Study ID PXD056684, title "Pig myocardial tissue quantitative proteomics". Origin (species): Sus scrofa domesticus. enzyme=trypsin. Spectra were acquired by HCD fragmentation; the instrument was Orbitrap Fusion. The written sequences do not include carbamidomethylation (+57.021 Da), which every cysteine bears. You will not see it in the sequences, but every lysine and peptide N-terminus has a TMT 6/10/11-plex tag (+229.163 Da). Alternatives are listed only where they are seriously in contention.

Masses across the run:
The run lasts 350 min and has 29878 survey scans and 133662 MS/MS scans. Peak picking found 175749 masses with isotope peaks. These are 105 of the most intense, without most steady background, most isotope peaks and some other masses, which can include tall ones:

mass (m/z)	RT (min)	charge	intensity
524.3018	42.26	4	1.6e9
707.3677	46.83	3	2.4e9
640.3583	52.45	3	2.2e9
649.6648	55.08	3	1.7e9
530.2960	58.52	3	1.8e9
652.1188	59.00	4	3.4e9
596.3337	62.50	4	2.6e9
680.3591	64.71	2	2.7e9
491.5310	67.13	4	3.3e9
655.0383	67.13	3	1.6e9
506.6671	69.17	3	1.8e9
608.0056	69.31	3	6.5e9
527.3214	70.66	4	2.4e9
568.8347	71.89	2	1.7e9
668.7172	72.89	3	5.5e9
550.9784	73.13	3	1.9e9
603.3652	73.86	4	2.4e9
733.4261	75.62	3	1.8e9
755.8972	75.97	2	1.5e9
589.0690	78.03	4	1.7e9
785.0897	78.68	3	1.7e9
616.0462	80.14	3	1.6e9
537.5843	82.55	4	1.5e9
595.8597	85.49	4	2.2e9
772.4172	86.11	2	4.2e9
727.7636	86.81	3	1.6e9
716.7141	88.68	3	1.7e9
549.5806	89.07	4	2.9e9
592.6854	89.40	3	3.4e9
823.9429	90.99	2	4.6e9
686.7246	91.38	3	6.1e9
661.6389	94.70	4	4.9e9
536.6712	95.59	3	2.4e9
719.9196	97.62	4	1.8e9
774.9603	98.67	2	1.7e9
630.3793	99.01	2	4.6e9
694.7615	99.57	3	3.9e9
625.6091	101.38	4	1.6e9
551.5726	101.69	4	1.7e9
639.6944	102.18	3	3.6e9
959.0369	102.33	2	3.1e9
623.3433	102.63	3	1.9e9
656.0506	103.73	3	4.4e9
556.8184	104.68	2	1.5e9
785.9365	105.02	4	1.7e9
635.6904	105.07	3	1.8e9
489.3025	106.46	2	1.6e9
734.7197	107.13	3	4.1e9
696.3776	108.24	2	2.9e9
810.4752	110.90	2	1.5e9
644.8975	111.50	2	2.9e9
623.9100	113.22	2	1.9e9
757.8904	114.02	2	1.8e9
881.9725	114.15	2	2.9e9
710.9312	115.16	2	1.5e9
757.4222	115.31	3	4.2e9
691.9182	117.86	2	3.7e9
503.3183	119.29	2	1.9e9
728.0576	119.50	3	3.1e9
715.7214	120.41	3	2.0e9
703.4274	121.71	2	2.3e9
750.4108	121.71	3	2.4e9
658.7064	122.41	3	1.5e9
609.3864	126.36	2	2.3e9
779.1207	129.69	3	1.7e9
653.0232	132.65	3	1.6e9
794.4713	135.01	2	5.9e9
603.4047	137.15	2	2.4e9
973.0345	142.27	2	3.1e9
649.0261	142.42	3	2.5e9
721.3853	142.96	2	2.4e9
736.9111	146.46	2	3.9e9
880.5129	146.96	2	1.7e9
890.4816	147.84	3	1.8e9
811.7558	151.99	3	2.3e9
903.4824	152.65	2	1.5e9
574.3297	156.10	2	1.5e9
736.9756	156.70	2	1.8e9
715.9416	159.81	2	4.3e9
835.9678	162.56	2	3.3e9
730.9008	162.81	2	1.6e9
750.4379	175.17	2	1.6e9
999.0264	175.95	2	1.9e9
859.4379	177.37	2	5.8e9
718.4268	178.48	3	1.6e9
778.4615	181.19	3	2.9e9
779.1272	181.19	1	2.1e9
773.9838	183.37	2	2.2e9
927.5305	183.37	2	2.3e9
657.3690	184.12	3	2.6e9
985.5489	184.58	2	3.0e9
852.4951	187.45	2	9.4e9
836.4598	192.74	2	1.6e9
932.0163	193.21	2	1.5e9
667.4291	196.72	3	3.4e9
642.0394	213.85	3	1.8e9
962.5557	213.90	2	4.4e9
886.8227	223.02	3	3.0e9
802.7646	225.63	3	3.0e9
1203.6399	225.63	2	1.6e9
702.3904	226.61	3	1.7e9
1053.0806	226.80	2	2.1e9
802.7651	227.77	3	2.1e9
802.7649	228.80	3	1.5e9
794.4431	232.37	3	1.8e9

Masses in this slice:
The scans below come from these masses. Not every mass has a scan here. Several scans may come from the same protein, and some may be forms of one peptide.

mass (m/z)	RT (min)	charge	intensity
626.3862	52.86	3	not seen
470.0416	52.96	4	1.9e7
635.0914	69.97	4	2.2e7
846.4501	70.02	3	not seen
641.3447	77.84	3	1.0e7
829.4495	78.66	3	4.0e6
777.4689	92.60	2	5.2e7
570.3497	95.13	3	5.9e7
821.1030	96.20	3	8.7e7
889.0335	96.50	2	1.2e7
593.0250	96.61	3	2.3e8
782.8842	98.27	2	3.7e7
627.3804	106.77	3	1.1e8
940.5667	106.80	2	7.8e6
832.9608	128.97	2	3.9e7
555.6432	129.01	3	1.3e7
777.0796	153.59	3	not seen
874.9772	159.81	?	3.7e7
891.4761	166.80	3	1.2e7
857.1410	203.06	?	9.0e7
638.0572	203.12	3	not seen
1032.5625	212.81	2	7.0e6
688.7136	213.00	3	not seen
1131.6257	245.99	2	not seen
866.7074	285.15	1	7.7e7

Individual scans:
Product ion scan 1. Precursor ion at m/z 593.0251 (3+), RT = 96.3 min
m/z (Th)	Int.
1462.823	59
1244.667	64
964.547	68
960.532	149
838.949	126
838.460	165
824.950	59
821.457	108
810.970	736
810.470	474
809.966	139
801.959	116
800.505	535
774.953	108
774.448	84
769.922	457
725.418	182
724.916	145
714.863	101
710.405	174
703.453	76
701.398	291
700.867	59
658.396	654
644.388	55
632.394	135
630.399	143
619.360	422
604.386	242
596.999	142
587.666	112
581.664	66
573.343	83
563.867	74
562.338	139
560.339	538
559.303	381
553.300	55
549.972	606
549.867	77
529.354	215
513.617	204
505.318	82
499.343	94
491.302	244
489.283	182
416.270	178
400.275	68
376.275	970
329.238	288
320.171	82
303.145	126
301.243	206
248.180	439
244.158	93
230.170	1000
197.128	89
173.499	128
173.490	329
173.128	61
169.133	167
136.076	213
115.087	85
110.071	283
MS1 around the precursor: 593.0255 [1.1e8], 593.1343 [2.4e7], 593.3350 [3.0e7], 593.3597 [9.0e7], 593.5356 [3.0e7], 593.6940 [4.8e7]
What each peak is: 376.28 [y1 +K], 491.30 [y2 +D], 604.39 [y3 +I], 703.45 [y4 +V], 800.51 [y5 +P], 560.34 [y7 2+ +YR], 724.92 [y10 2+ +SLE], 329.24 [b1 +V], 416.27 [b2 +S], 529.35 [b3 +L], 658.40 [b4 +E], 821.46 [b5 +Y], 489.28 [b6 2+ +R], 701.40 [b10 2+], 960.53 [b6-NH3], 301.24 [a1], 630.40 [a4], 136.08 [Y immonium], 230.17 [intact tag], 725.42 [y10 2+ isotope]
Peptide candidates:
* VSLEYRPVIDK, probability 0.99
Protein: Succinate dehydrogenase [ubiquinone] flavoprotein subunit, mitochondrial (SDHA, Q0QF01)

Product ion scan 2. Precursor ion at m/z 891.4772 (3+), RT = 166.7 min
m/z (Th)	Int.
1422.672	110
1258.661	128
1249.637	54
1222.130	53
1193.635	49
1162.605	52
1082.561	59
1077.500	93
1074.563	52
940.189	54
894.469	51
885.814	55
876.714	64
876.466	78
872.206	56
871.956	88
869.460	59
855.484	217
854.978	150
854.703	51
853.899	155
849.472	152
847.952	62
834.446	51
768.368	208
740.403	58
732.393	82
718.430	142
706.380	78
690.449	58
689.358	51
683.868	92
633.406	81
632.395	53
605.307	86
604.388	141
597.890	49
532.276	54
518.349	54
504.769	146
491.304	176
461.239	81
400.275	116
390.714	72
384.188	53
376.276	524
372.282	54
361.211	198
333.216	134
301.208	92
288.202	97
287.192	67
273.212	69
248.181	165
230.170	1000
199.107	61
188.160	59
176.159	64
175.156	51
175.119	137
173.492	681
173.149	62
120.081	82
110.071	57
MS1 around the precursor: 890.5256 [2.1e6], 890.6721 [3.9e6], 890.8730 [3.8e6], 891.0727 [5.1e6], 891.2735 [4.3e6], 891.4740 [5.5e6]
What each peak is: 175.12 [y1 +R], 288.20 [y2 +L], 1193.64 [y10], 301.21 [b1 +A], 683.87 [b8 2+], 740.40 [b9 2+ +I], 834.45 [b11 2+ +TS], 1074.56 [y9-H2O], 273.21 [a1], 885.81 [p-NH3 3+], 120.08 [F immonium], 230.17 [intact tag]
Peptide candidates:
* AASEYEKEITSLQNSFQLR, probability 0.90
Protein: Sarcolemmal membrane-associated protein (SLMAP, A0A8D0M0R7)
Likely co-fragmented peptide: MPTFPPDYGFPER/2 at m/z 891.94, with 605.31 [y5], 706.38 [b4], 768.37 [y6], 1077.50 [y9], 1422.67 [y12]

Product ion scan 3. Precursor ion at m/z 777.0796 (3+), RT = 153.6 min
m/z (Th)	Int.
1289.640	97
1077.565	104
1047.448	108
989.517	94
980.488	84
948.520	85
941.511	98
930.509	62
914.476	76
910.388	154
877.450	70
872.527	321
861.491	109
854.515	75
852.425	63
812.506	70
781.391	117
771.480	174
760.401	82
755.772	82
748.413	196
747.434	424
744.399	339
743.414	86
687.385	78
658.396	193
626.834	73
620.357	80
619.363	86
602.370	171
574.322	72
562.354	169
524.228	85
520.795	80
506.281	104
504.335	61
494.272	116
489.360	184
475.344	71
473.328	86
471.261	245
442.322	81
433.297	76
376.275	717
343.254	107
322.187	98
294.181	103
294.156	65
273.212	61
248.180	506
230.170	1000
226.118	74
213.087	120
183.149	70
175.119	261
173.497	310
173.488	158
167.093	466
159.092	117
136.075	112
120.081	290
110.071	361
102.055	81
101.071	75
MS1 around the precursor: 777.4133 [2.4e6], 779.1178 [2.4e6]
What each peak is: 175.12 [y1 +R], 322.19 [y2 +F], 494.27 [y4 +AT], 910.39 [y8], 1047.45 [y9 +H], 524.23 [y9 2+], 343.25 [b1 +L], 442.32 [b2 +V], 658.40 [b4 +SE], 771.48 [b5 +L], 872.53 [b6 +T], 854.52 [b6-H2O], 102.06 [E immonium], 110.07 [H immonium], 120.08 [F immonium], 230.17 [intact tag]
Peptide candidates:
* LVSELTPLTVHEGDDATFR, probability 0.99
Protein: Obscurin-like protein 1 (OBSL1, A0A8D1YDN6)

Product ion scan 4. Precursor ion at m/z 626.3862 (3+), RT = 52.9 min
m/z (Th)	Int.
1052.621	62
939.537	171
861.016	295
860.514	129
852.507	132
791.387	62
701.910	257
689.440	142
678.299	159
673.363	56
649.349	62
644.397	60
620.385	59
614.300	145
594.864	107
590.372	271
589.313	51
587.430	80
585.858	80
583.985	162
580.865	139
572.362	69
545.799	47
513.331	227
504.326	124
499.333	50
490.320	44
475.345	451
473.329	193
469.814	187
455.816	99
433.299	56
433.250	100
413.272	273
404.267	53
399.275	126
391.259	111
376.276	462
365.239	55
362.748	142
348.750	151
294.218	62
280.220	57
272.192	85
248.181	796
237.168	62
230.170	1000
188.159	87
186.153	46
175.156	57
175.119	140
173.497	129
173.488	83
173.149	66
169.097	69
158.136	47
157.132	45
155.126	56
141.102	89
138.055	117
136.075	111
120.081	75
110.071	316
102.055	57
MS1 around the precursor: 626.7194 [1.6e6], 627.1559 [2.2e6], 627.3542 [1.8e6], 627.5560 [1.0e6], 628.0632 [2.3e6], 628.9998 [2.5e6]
What each peak is: 376.28 [y1 +K], 475.35 [y2 +V], 590.37 [y3 +D], 689.44 [y4 +V], 852.51 [y5 +Y], 939.54 [y6 +S], 1052.62 [y7 +L], 587.43 [b1 +K], 294.22 [b1 2+], 362.75 [b2 2+ +H], 413.27 [b3 2+ +T], 469.81 [b4 2+ +L], 513.33 [b5 2+ +S], 594.86 [b6 2+ +Y], 644.40 [b7 2+ +V], 701.91 [b8 2+ +D], 572.36 [y3-H2O], 404.27 [b3-H2O 2+], 504.33 [b5-H2O 2+], 585.86 [b6-H2O 2+], 620.39 [p-H2O 3+], 110.07 [H immonium], 136.08 [Y immonium], 230.17 [intact tag]
Peptide candidates:
* KHTLSYVDVK, probability 0.99
Protein: Succinate dehydrogenase [ubiquinone] flavoprotein subunit, mitochondrial (SDHA, Q0QF01)

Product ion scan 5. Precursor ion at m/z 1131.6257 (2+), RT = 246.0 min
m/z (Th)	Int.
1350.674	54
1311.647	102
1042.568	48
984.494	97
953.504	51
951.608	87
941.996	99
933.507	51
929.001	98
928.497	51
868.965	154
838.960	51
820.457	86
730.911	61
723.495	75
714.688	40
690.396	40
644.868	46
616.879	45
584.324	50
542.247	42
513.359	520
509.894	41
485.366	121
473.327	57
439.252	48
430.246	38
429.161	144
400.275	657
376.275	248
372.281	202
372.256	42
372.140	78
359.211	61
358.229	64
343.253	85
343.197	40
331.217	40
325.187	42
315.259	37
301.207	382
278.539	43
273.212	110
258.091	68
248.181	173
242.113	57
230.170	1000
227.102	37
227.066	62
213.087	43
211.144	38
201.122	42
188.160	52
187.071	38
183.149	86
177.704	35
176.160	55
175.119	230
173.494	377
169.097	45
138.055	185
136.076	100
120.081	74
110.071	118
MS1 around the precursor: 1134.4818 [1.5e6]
What each peak is: 175.12 [y1 +R], 984.49 [y7], 1311.65 [y10 +AQQ], 301.21 [b1 +A], 400.28 [b2 +V], 513.36 [b3 +L], 723.50 [b5 +PL], 951.61 [b7 +LD], 273.21 [a1], 372.28 [a2], 485.37 [a3], 439.25 [internal PLLD], 136.08 [Y immonium], 230.17 [intact tag]
Peptide candidates:
* AVLPLLDAQQPCYLLYR, probability 0.90
Protein: Twinfilin actin binding protein 2 (TWF2, A0A5G2Q7I8)

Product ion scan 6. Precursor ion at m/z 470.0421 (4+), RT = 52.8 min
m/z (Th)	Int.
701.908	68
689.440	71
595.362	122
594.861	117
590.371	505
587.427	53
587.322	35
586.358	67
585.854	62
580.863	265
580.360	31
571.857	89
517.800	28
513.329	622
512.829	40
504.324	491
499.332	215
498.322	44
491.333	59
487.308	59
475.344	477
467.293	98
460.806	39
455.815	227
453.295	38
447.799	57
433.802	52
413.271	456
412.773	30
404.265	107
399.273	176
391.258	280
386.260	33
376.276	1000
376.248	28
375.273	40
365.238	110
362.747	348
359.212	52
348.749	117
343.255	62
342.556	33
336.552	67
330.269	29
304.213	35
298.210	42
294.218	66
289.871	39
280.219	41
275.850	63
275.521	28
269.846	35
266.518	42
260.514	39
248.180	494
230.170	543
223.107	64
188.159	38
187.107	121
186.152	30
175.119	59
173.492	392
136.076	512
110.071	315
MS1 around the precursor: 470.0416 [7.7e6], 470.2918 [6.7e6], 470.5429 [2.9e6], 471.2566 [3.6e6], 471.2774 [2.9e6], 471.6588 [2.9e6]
Same neutral mass as scan 4, at another charge and at about the same time. Shared peaks include scan 4's b3 2+, b5 2+, b6 2+, b8 2+, y1, y2, y3 and y4.
What each peak is: 376.28 [y1 +K], 475.34 [y2 +V], 590.37 [y3 +D], 689.44 [y4 +V], 587.43 [b1 +K], 294.22 [b1 2+], 362.75 [b2 2+ +H], 413.27 [b3 2+ +T], 275.85 [b3 3+], 513.33 [b5 2+ +LS], 342.56 [b5 3+], 594.86 [b6 2+ +Y], 701.91 [b8 2+ +VD], 404.27 [b3-H2O 2+], 460.81 [b4-H2O 2+], 504.32 [b5-H2O 2+], 585.85 [b6-H2O 2+], 110.07 [H immonium], 136.08 [Y immonium], 230.17 [intact tag], 586.36 [b6-H2O 2+ isotope], 595.36 [b6 2+ isotope]
Peptide candidates:
* KHTLSYVDVK, probability 0.99
Protein: Succinate dehydrogenase [ubiquinone] flavoprotein subunit, mitochondrial (SDHA, Q0QF01)

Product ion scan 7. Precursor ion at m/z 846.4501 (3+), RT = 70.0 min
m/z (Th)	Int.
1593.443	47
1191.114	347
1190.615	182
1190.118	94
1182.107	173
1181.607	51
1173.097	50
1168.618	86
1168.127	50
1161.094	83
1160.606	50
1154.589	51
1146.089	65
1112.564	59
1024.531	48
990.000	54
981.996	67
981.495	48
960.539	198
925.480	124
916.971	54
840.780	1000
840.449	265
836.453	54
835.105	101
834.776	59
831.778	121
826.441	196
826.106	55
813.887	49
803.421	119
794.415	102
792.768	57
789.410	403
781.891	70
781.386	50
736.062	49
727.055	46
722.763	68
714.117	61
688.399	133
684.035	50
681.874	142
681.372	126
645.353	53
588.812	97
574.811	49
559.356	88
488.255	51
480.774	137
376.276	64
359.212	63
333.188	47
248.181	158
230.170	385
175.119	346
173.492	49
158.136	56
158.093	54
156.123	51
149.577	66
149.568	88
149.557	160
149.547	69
What each peak is: 175.12 [y1 +R], 333.19 [y3 +SA], 559.36 [y5 +LL], 688.40 [y6 +E], 803.42 [y7 +D], 681.37 [y12 2+], 789.41 [y14 2+ +SE], 684.04 [y16 3+ +KD], 727.06 [y17 3+ +E], 359.21 [b1 +E], 488.26 [b2 +E], 960.54 [b4 +KD], 480.77 [b4 2+], 588.81 [b6 2+ +SE], 645.35 [b7 2+ +I], 925.48 [b12 2+], 990.00 [b13 2+ +E], 158.09 [y1-NH3], 916.97 [b12-NH3 2+], 981.50 [b13-NH3 2+], 840.45 [p-H2O 3+], 840.78 [p-NH3 3+], 230.17 [intact tag], 681.87 [y12 2+ isotope], 982.00 [b13-NH3 2+ isotope]
Peptide candidates:
* EEKDSEITSTRDELLSAR, probability 0.99
Protein: Sarcolemmal membrane-associated protein (SLMAP, A0A8D0M0R7)

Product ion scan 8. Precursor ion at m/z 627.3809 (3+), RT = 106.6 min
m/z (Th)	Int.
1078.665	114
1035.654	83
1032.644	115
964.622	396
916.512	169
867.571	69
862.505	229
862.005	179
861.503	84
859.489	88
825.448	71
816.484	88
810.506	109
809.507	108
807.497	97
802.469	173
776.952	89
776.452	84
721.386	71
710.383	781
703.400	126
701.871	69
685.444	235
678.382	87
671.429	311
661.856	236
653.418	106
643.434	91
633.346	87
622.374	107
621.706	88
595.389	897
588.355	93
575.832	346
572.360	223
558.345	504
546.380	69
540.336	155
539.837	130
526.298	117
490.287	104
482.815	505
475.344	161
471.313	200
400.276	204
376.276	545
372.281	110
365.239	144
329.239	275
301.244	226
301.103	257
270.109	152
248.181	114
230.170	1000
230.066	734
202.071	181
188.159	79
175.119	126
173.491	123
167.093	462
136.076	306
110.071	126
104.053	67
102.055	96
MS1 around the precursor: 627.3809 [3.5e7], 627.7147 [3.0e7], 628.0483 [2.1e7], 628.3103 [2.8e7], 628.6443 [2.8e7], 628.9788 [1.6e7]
What each peak is: no assignments
Peptide candidates: unidentified

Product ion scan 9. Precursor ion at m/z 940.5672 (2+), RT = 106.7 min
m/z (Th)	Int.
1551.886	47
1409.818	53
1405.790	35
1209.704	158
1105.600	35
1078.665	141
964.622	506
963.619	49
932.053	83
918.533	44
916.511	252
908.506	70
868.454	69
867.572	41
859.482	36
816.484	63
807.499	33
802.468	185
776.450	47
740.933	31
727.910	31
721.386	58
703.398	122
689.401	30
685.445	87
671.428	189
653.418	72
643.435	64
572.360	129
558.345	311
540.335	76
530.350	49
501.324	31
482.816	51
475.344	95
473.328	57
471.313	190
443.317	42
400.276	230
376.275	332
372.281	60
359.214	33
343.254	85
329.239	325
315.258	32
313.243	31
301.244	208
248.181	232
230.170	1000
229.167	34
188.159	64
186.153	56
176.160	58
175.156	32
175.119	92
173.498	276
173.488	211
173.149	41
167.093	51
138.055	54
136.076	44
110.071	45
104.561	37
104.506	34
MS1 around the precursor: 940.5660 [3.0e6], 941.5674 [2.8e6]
What each peak is: no assignments
Peptide candidates: unknown

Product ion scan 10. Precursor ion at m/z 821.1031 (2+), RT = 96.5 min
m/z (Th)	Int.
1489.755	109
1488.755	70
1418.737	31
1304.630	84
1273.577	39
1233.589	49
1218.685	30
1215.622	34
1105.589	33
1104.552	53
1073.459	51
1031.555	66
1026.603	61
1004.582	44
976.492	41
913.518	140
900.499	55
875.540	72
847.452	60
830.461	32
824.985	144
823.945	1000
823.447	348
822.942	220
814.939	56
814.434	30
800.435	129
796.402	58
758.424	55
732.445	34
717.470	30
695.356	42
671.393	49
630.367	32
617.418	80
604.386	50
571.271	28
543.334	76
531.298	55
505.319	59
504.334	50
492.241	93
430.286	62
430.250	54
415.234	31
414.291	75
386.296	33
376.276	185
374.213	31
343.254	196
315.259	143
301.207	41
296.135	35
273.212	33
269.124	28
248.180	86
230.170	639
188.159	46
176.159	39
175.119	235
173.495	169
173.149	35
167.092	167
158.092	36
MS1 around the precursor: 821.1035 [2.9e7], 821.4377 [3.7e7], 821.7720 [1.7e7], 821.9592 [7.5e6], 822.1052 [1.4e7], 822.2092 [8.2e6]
What each peak is: no assignments
Peptide candidates: unidentified

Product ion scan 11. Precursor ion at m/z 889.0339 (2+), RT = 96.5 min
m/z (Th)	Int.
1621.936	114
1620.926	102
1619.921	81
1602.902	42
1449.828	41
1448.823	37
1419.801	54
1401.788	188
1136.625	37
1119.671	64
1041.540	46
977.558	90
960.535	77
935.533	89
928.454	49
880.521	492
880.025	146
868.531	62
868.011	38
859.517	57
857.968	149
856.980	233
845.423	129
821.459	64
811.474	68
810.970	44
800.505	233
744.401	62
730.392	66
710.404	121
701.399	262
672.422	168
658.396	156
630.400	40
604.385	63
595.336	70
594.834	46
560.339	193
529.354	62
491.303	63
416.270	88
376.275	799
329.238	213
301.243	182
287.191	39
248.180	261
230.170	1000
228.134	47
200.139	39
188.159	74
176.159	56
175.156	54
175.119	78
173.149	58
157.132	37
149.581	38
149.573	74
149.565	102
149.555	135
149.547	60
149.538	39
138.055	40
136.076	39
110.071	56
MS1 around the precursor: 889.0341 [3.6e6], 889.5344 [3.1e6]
The same neutral mass as scan 1, in a different charge state and at about the same time. Shared peaks include that scan's b4, b5, b10 2+, y1, y2, y3, y5 and y7 2+.
What each peak is: 376.28 [y1 +K], 491.30 [y2 +D], 604.39 [y3 +I], 800.51 [y5 +PV], 1119.67 [y7 +YR], 560.34 [y7 2+], 1448.82 [y10 +SLE], 329.24 [b1 +V], 416.27 [b2 +S], 529.35 [b3 +L], 658.40 [b4 +E], 821.46 [b5 +Y], 977.56 [b6 +R], 1401.79 [b10], 701.40 [b10 2+], 960.54 [b6-NH3], 301.24 [a1], 630.40 [a4], 880.03 [p-H2O 2+], 880.52 [p-NH3 2+], 136.08 [Y immonium], 230.17 [intact tag], 1449.83 [y10 isotope]
Peptide candidates:
* VSLEYRPVIDK, probability 0.99
Protein: Succinate dehydrogenase [ubiquinone] flavoprotein subunit, mitochondrial (SDHA, Q0QF01)

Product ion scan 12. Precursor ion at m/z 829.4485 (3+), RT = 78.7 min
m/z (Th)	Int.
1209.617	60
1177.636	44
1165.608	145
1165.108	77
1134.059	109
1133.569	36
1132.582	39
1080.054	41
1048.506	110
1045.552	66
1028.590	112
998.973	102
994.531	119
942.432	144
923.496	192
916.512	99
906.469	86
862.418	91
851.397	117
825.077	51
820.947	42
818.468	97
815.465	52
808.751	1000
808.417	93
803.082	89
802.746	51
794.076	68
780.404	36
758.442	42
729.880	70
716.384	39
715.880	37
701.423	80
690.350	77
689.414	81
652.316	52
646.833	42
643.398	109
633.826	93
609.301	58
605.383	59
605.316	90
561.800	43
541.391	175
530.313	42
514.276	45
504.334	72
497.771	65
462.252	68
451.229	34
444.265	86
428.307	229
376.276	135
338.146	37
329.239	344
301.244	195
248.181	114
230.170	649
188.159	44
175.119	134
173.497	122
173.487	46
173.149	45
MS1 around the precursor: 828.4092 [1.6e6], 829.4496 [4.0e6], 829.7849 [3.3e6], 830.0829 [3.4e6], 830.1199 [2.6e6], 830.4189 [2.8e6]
What each peak is: 376.28 [y1 +K], 504.33 [y2 +Q], 689.41 [y4 +GQ], 1028.59 [y7 +PIQ(deam)], 329.24 [b1 +V], 444.27 [b2 +D], 851.40 [b5 +EYD], 729.88 [b8 2+ +YSK], 301.24 [a1], 230.17 [intact tag]
Peptide candidates:
* VDEYDYSKPIQ(deam)GQQK, probability 0.95
Protein: Succinate dehydrogenase [ubiquinone] flavoprotein subunit, mitochondrial (SDHA, Q0QF01)

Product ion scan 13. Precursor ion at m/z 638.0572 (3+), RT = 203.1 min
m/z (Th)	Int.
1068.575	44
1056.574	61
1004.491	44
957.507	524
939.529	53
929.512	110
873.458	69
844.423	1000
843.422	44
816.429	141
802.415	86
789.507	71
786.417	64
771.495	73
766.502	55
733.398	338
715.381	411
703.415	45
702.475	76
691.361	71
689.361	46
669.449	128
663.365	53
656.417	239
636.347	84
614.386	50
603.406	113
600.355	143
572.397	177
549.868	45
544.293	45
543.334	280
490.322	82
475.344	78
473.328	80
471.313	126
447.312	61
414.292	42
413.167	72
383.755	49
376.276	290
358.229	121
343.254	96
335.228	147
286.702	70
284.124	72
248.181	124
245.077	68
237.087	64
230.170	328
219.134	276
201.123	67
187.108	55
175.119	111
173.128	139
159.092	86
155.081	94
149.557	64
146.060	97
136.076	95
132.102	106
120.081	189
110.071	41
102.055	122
What each peak is: 376.28 [y1 +K], 475.34 [y2 +V], 572.40 [y3 +P], 286.70 [y3 2+], 669.45 [y4 +P], 335.23 [y4 2+], 766.50 [y5 +P], 383.76 [y5 2+], 343.25 [b1 +I], 490.32 [b2 +F], 603.41 [b3 +L], 702.48 [b4 +V], 789.51 [b5 +S], 703.42 [y11-NH3 2+], 771.50 [b5-H2O], 102.06 [E immonium], 120.08 [F immonium], 230.17 [intact tag]
Peptide candidates:
* IFLVSVEEPPPVK, probability 0.99
Protein: Obscurin-like protein 1 (OBSL1, A0A8D1YDN6)

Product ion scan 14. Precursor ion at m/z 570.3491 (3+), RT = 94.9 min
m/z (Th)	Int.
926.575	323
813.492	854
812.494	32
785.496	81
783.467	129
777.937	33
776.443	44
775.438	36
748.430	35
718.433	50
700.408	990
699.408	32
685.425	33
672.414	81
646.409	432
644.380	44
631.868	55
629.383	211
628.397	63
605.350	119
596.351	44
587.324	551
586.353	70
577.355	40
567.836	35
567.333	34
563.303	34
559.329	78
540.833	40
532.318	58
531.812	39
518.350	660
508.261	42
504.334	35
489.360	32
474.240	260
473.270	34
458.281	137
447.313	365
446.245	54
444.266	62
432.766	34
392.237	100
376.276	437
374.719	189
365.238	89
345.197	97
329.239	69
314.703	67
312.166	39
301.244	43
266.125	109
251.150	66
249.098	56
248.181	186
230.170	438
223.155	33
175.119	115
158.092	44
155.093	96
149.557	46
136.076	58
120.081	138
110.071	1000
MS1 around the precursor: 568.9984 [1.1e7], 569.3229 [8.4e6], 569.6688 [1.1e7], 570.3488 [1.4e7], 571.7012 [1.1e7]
What each peak is: 376.28 [y1 +K], 447.31 [y2 +A], 518.35 [y3 +A], 646.41 [y4 +Q], 783.47 [y5 +H], 392.24 [y5 2+], 345.20 [b1 +D], 474.24 [b2 +E], 587.32 [b3 +I], 700.41 [b4 +L], 813.49 [b5 +L], 926.58 [b6 +L], 532.32 [b7 2+ +H], 596.35 [b8 2+ +Q], 631.87 [b9 2+ +A], 628.40 [y4-H2O], 629.38 [y4-NH3], 446.25 [a2], 559.33 [a3], 672.41 [a4], 785.50 [a5], 223.16 [internal LH-CO], 251.15 [internal LH], 266.13 [internal HQ], 110.07 [H immonium], 230.17 [intact tag]
Peptide candidates:
* DEILLLHQAAK, probability 0.99
Protein: Sarcolemmal membrane-associated protein (SLMAP, A0A8D0M0R7)

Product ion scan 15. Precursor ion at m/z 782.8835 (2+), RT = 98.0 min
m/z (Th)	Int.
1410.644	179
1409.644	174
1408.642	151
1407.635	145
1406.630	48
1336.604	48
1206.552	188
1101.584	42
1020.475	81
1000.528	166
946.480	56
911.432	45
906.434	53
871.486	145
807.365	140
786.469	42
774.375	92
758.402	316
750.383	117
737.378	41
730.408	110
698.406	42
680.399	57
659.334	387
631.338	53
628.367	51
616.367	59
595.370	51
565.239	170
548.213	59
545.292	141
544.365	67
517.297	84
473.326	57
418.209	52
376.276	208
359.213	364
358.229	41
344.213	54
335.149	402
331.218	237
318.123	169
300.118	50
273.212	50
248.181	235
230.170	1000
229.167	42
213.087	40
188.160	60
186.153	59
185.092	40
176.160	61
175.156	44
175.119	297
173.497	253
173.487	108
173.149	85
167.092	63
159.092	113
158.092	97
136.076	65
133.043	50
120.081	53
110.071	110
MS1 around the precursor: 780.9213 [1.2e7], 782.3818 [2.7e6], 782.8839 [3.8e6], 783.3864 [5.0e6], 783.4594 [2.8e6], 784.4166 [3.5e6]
What each peak is: 175.12 [y1 +R], 335.15 [y2 +C], 565.24 [y4 +TE], 807.37 [y6 +LE], 906.43 [y7 +V], 1020.48 [y8 +N], 1206.55 [y9 +W], 359.21 [b1 +E], 545.29 [b2 +W], 659.33 [b3 +N], 758.40 [b4 +V], 871.49 [b5 +L], 1000.53 [b6 +E], 1101.58 [b7 +T], 158.09 [y1-NH3], 318.12 [y2-NH3], 548.21 [y4-NH3], 331.22 [a1], 517.30 [a2], 631.34 [a3], 730.41 [a4], 774.38 [p-NH3 2+], 133.04 [C(cam) immonium], 159.09 [W immonium], 230.17 [intact tag]
Peptide candidates:
* EWNVLETECR, probability 0.99
Protein: Sarcolemmal membrane-associated protein (SLMAP, A0A8D0M0R7)

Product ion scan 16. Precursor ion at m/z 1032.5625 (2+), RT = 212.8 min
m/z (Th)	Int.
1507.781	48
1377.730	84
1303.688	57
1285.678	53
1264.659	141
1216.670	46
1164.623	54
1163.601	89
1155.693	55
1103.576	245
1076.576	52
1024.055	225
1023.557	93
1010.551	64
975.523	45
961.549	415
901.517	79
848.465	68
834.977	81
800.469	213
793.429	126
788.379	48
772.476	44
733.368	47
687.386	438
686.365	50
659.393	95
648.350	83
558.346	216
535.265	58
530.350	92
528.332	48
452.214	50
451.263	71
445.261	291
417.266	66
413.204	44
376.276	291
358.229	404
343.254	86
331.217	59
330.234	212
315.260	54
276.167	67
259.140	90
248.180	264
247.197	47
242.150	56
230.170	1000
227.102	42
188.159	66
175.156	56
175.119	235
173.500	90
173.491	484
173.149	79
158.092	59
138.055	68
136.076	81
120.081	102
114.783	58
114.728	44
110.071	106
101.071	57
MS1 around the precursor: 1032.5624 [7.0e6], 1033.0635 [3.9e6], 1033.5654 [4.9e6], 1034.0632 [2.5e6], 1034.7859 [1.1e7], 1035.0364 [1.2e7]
What each peak is: 175.12 [y1 +R], 276.17 [y2 +T], 535.27 [y4 +QM], 648.35 [y5 +L], 848.47 [y7 +SI], 961.55 [y8 +L], 1076.58 [y9 +D], 1163.60 [y10 +S], 1264.66 [y11 +T], 1377.73 [y12 +L], 358.23 [b1 +Q], 445.26 [b2 +S], 558.35 [b3 +L], 687.39 [b4 +E], 800.47 [b5 +L], 901.52 [b6 +T], 1103.58 [b8 +SD], 1216.67 [b9 +L], 1303.69 [b10 +S], 158.09 [y1-NH3], 259.14 [y2-NH3], 1285.68 [b10-H2O], 330.23 [a1], 417.27 [a2], 530.35 [a3], 659.39 [a4], 772.48 [a5], 1023.56 [p-H2O 2+], 1024.06 [p-NH3 2+], 242.15 [internal LQ], 101.07 [Q immonium], 230.17 [intact tag]
Peptide candidates:
* QSLELTSDLSILQMTR, probability 0.99
Protein: Sarcolemmal membrane-associated protein (SLMAP, A0A8D0M0R7)

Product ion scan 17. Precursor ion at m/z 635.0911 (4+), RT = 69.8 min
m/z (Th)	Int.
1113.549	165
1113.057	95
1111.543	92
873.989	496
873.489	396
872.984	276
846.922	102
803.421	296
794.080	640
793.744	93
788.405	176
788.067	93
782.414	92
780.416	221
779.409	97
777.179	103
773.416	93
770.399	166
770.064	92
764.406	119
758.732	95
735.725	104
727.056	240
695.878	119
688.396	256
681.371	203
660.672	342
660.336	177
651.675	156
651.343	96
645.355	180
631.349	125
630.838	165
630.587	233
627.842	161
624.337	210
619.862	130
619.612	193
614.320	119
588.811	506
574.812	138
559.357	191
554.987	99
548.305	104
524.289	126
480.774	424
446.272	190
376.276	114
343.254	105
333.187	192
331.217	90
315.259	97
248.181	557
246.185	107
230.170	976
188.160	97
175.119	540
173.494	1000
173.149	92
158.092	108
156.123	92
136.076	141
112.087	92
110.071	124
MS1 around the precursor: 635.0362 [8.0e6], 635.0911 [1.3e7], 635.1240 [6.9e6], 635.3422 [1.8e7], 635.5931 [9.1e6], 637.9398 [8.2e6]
Same neutral mass as scan 7, at another charge and at about the same time. The peaks in common include scan 7's b7 2+, y1, y3, y5, y6, y7, y12 2+ and y17 3+.
What each peak is: 175.12 [y1 +R], 333.19 [y3 +SA], 446.27 [y4 +L], 559.36 [y5 +L], 688.40 [y6 +E], 803.42 [y7 +D], 681.37 [y12 2+], 846.92 [y15 2+ +DSE], 727.06 [y17 3+ +EK], 480.77 [b4 2+], 524.29 [b5 2+ +S], 588.81 [b6 2+ +E], 645.36 [b7 2+ +I], 695.88 [b8 2+ +T], 660.34 [b13 3+], 735.73 [b15 3+ +LL], 788.41 [b17 3+ +SA], 158.09 [y1-NH3], 331.22 [a1], 630.59 [p-H2O 4+], 630.84 [p-NH3 4+], 112.09 [R-NH3 immonium], 230.17 [intact tag], 660.67 [b13 3+ isotope]
Peptide candidates:
* EEKDSEITSTRDELLSAR, probability 0.99
Protein: Sarcolemmal membrane-associated protein (SLMAP, A0A8D0M0R7)

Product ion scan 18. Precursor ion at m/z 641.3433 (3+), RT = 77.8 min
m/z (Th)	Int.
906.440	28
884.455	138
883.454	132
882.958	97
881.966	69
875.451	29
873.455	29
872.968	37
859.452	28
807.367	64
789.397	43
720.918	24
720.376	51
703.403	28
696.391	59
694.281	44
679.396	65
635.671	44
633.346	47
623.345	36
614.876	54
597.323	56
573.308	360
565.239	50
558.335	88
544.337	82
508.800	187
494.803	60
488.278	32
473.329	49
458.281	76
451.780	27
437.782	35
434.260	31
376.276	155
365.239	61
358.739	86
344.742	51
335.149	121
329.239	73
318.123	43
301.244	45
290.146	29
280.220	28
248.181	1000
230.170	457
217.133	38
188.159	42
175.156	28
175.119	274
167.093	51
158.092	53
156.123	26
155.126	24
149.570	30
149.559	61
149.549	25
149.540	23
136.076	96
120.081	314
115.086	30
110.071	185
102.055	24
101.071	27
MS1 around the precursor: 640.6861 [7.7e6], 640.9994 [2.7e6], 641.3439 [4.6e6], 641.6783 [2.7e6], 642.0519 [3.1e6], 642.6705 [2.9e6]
Against scan 15, the neutral mass is about 357.26 Da heavier. Shared peaks include scan 15's y1, y2, y4, y6 and y7.
What each peak is: 175.12 [y1 +R], 335.15 [y2 +C], 565.24 [y4 +TE], 694.28 [y5 +E], 807.37 [y6 +L], 906.44 [y7 +V], 358.74 [b2 2+ +KE], 451.78 [b3 2+ +W], 508.80 [b4 2+ +N], 558.34 [b5 2+ +V], 614.88 [b6 2+ +L], 679.40 [b7 2+ +E], 158.09 [y1-NH3], 318.12 [y2-NH3], 720.92 [b8-H2O 2+], 635.67 [p-NH3 3+], 102.06 [E immonium], 230.17 [intact tag]
Peptide candidates:
* KEWNVLETECR, probability 0.99
Protein: Sarcolemmal membrane-associated protein (SLMAP, A0A8D0M0R7)

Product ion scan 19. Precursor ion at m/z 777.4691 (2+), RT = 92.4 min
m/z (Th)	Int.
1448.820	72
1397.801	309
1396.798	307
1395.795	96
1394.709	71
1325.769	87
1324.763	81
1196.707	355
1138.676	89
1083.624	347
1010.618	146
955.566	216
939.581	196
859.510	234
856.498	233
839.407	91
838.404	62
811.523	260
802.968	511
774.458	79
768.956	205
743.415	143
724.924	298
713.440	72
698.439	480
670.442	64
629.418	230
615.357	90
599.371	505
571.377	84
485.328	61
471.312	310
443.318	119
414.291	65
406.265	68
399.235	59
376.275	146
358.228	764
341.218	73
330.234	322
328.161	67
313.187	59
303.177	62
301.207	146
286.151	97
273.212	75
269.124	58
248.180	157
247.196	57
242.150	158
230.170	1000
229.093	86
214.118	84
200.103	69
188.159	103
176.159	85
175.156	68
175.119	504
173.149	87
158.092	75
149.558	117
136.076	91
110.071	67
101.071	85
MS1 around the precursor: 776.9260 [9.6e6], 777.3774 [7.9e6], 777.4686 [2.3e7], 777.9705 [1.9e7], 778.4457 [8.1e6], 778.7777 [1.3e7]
What each peak is: 175.12 [y1 +R], 303.18 [y2 +Q], 615.36 [y5 +AQL], 743.42 [y6 +Q], 856.50 [y7 +L], 955.57 [y8 +V], 1083.62 [y9 +Q], 1196.71 [y10 +I], 358.23 [b1 +Q], 471.31 [b2 +I], 599.37 [b3 +Q], 698.44 [b4 +V], 811.52 [b5 +L], 939.58 [b6 +Q], 1010.62 [b7 +A], 1138.68 [b8 +Q], 158.09 [y1-NH3], 286.15 [y2-NH3], 399.24 [y3-NH3], 330.23 [a1], 443.32 [a2], 571.38 [a3], 670.44 [a4], 768.96 [p-NH3 2+], 200.10 [internal QA], 242.15 [internal IQ], 313.19 [internal LQA], 328.16 [internal QAQ], 341.22 [internal IQV], 101.07 [Q immonium], 230.17 [intact tag]
Peptide candidates:
* QIQVLQAQLQR, probability 0.99
Protein: Sarcolemmal membrane-associated protein (SLMAP, A0A8D0M0R7)

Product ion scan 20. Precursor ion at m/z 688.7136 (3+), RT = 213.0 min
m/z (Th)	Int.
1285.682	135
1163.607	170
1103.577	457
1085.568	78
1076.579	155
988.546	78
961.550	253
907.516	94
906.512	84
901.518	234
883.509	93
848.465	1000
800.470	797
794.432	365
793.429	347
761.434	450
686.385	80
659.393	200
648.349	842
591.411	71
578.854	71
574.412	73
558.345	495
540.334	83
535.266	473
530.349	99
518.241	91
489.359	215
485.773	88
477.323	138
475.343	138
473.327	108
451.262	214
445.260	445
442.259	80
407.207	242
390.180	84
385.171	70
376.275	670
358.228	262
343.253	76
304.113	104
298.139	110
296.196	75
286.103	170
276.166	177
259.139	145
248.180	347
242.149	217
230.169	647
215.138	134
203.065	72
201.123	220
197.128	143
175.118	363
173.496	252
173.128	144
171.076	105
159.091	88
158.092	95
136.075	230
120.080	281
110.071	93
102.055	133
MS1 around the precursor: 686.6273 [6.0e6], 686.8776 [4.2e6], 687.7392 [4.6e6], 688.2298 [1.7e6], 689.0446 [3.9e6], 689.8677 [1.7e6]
Same neutral mass as scan 16, at another charge and at about the same time. Shared peaks include that scan's y1, y2, y4, y5, y7, y8, y9 and y10.
What each peak is: 175.12 [y1 +R], 276.17 [y2 +T], 407.21 [y3 +M], 535.27 [y4 +Q], 648.35 [y5 +L], 761.43 [y6 +I], 848.47 [y7 +S], 961.55 [y8 +L], 1076.58 [y9 +D], 1163.61 [y10 +S], 358.23 [b1 +Q], 445.26 [b2 +S], 558.35 [b3 +L], 800.47 [b5 +EL], 901.52 [b6 +T], 988.55 [b7 +S], 1103.58 [b8 +D], 158.09 [y1-NH3], 259.14 [y2-NH3], 390.18 [y3-NH3], 518.24 [y4-NH3], 540.33 [b3-H2O], 883.51 [b6-H2O], 1085.57 [b8-H2O], 1285.68 [b10-H2O], 530.35 [a3], 173.13 [internal SL-CO], 197.13 [internal LT-H2O], 201.12 [internal SL], 203.07 [internal SD], 215.14 [internal LT], 242.15 [internal LQ], 286.10 [internal TSD-H2O], 304.11 [internal TSD], 102.06 [E immonium], 230.17 [intact tag]
Peptide candidates:
* QSLELTSDLSILQMTR, probability 0.99
Protein: Sarcolemmal membrane-associated protein (SLMAP, A0A8D0M0R7)

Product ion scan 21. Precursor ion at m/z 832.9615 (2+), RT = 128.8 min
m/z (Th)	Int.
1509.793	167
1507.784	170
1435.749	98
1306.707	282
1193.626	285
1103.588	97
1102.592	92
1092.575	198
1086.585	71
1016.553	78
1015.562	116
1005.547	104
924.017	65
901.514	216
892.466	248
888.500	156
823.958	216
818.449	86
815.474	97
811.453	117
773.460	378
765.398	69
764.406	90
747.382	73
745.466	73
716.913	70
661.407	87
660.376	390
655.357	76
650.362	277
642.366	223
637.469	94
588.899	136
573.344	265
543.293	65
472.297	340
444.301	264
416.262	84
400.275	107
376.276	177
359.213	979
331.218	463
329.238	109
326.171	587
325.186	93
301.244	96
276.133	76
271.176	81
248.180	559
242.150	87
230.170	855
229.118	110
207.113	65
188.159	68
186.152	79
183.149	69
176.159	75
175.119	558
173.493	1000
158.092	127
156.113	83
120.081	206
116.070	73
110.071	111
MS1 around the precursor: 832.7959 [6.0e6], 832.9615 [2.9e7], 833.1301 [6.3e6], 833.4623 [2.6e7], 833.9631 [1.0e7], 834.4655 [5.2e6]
What each peak is: 175.12 [y1 +R], 416.26 [y3 +QL], 650.36 [y5 +SF], 764.41 [y6 +N], 892.47 [y7 +Q], 1005.55 [y8 +L], 1092.58 [y9 +S], 1193.63 [y10 +T], 1306.71 [y11 +I], 359.21 [b1 +E], 472.30 [b2 +I], 573.34 [b3 +T], 660.38 [b4 +S], 773.46 [b5 +L], 901.51 [b6 +Q], 1015.56 [b7 +N], 1102.59 [b8 +S], 158.09 [y1-NH3], 271.18 [y2-NH3], 747.38 [y6-NH3], 642.37 [b4-H2O], 331.22 [a1], 444.30 [a2], 745.47 [a5], 823.96 [p-H2O 2+], 242.15 [internal LQ], 276.13 [internal FQ], 120.08 [F immonium], 230.17 [intact tag], 1103.59 [b8 isotope]
Peptide candidates:
* EITSLQNSFQLR, probability 0.99
Protein: Sarcolemmal membrane-associated protein (SLMAP, A0A8D0M0R7)

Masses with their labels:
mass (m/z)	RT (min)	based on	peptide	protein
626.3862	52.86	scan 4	KHTLSYVDVK	SDHA
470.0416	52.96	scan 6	KHTLSYVDVK	SDHA
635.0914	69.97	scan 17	EEKDSEITSTRDELLSAR	SLMAP
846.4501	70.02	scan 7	EEKDSEITSTRDELLSAR	SLMAP
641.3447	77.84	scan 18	KEWNVLETECR	SLMAP
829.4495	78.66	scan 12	VDEYDYSKPIQ(deam)GQQK	SDHA
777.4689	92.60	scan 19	QIQVLQAQLQR	SLMAP
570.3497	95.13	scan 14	DEILLLHQAAK	SLMAP
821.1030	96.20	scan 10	unknown	-
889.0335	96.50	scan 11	VSLEYRPVIDK	SDHA
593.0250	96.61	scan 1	VSLEYRPVIDK	SDHA
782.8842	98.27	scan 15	EWNVLETECR	SLMAP
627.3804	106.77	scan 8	unknown	-
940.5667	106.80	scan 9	unknown	-
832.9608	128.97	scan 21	EITSLQNSFQLR	SLMAP
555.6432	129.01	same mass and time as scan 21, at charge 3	EITSLQNSFQLR	SLMAP
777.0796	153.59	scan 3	LVSELTPLTVHEGDDATFR	OBSL1
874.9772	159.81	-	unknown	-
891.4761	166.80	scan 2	AASEYEKEITSLQNSFQLR	SLMAP
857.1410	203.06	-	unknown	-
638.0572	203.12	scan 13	IFLVSVEEPPPVK	OBSL1
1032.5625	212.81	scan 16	QSLELTSDLSILQMTR	SLMAP
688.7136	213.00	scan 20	QSLELTSDLSILQMTR	SLMAP
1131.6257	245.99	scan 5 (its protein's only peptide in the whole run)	AVLPLLDAQQPCYLLYR	TWF2 (rests on one peptide)
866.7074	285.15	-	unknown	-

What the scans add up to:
- Scans 1, 4, 6, 11 and 12: 3 peptides of Succinate dehydrogenase [ubiquinone] flavoprotein subunit, mitochondrial (SDHA, Q0QF01). These scans cover residues 601-615, 624-633 and 637-647 of its 664 residues.
- Scans 2, 7, 14, 15, 16, 17, 18, 19, 20 and 21: 8 peptides of Sarcolemmal membrane-associated protein (SLMAP, A0A8D0M0R7). These scans cover residues 561-571, 581-609, 639-657, 681-691 and 717-732 of its 871 residues.
- Scans 3 and 13: 2 peptides of Obscurin-like protein 1 (OBSL1, A0A8D1YDN6). These scans cover residues 1375-1406 of its 1922 residues.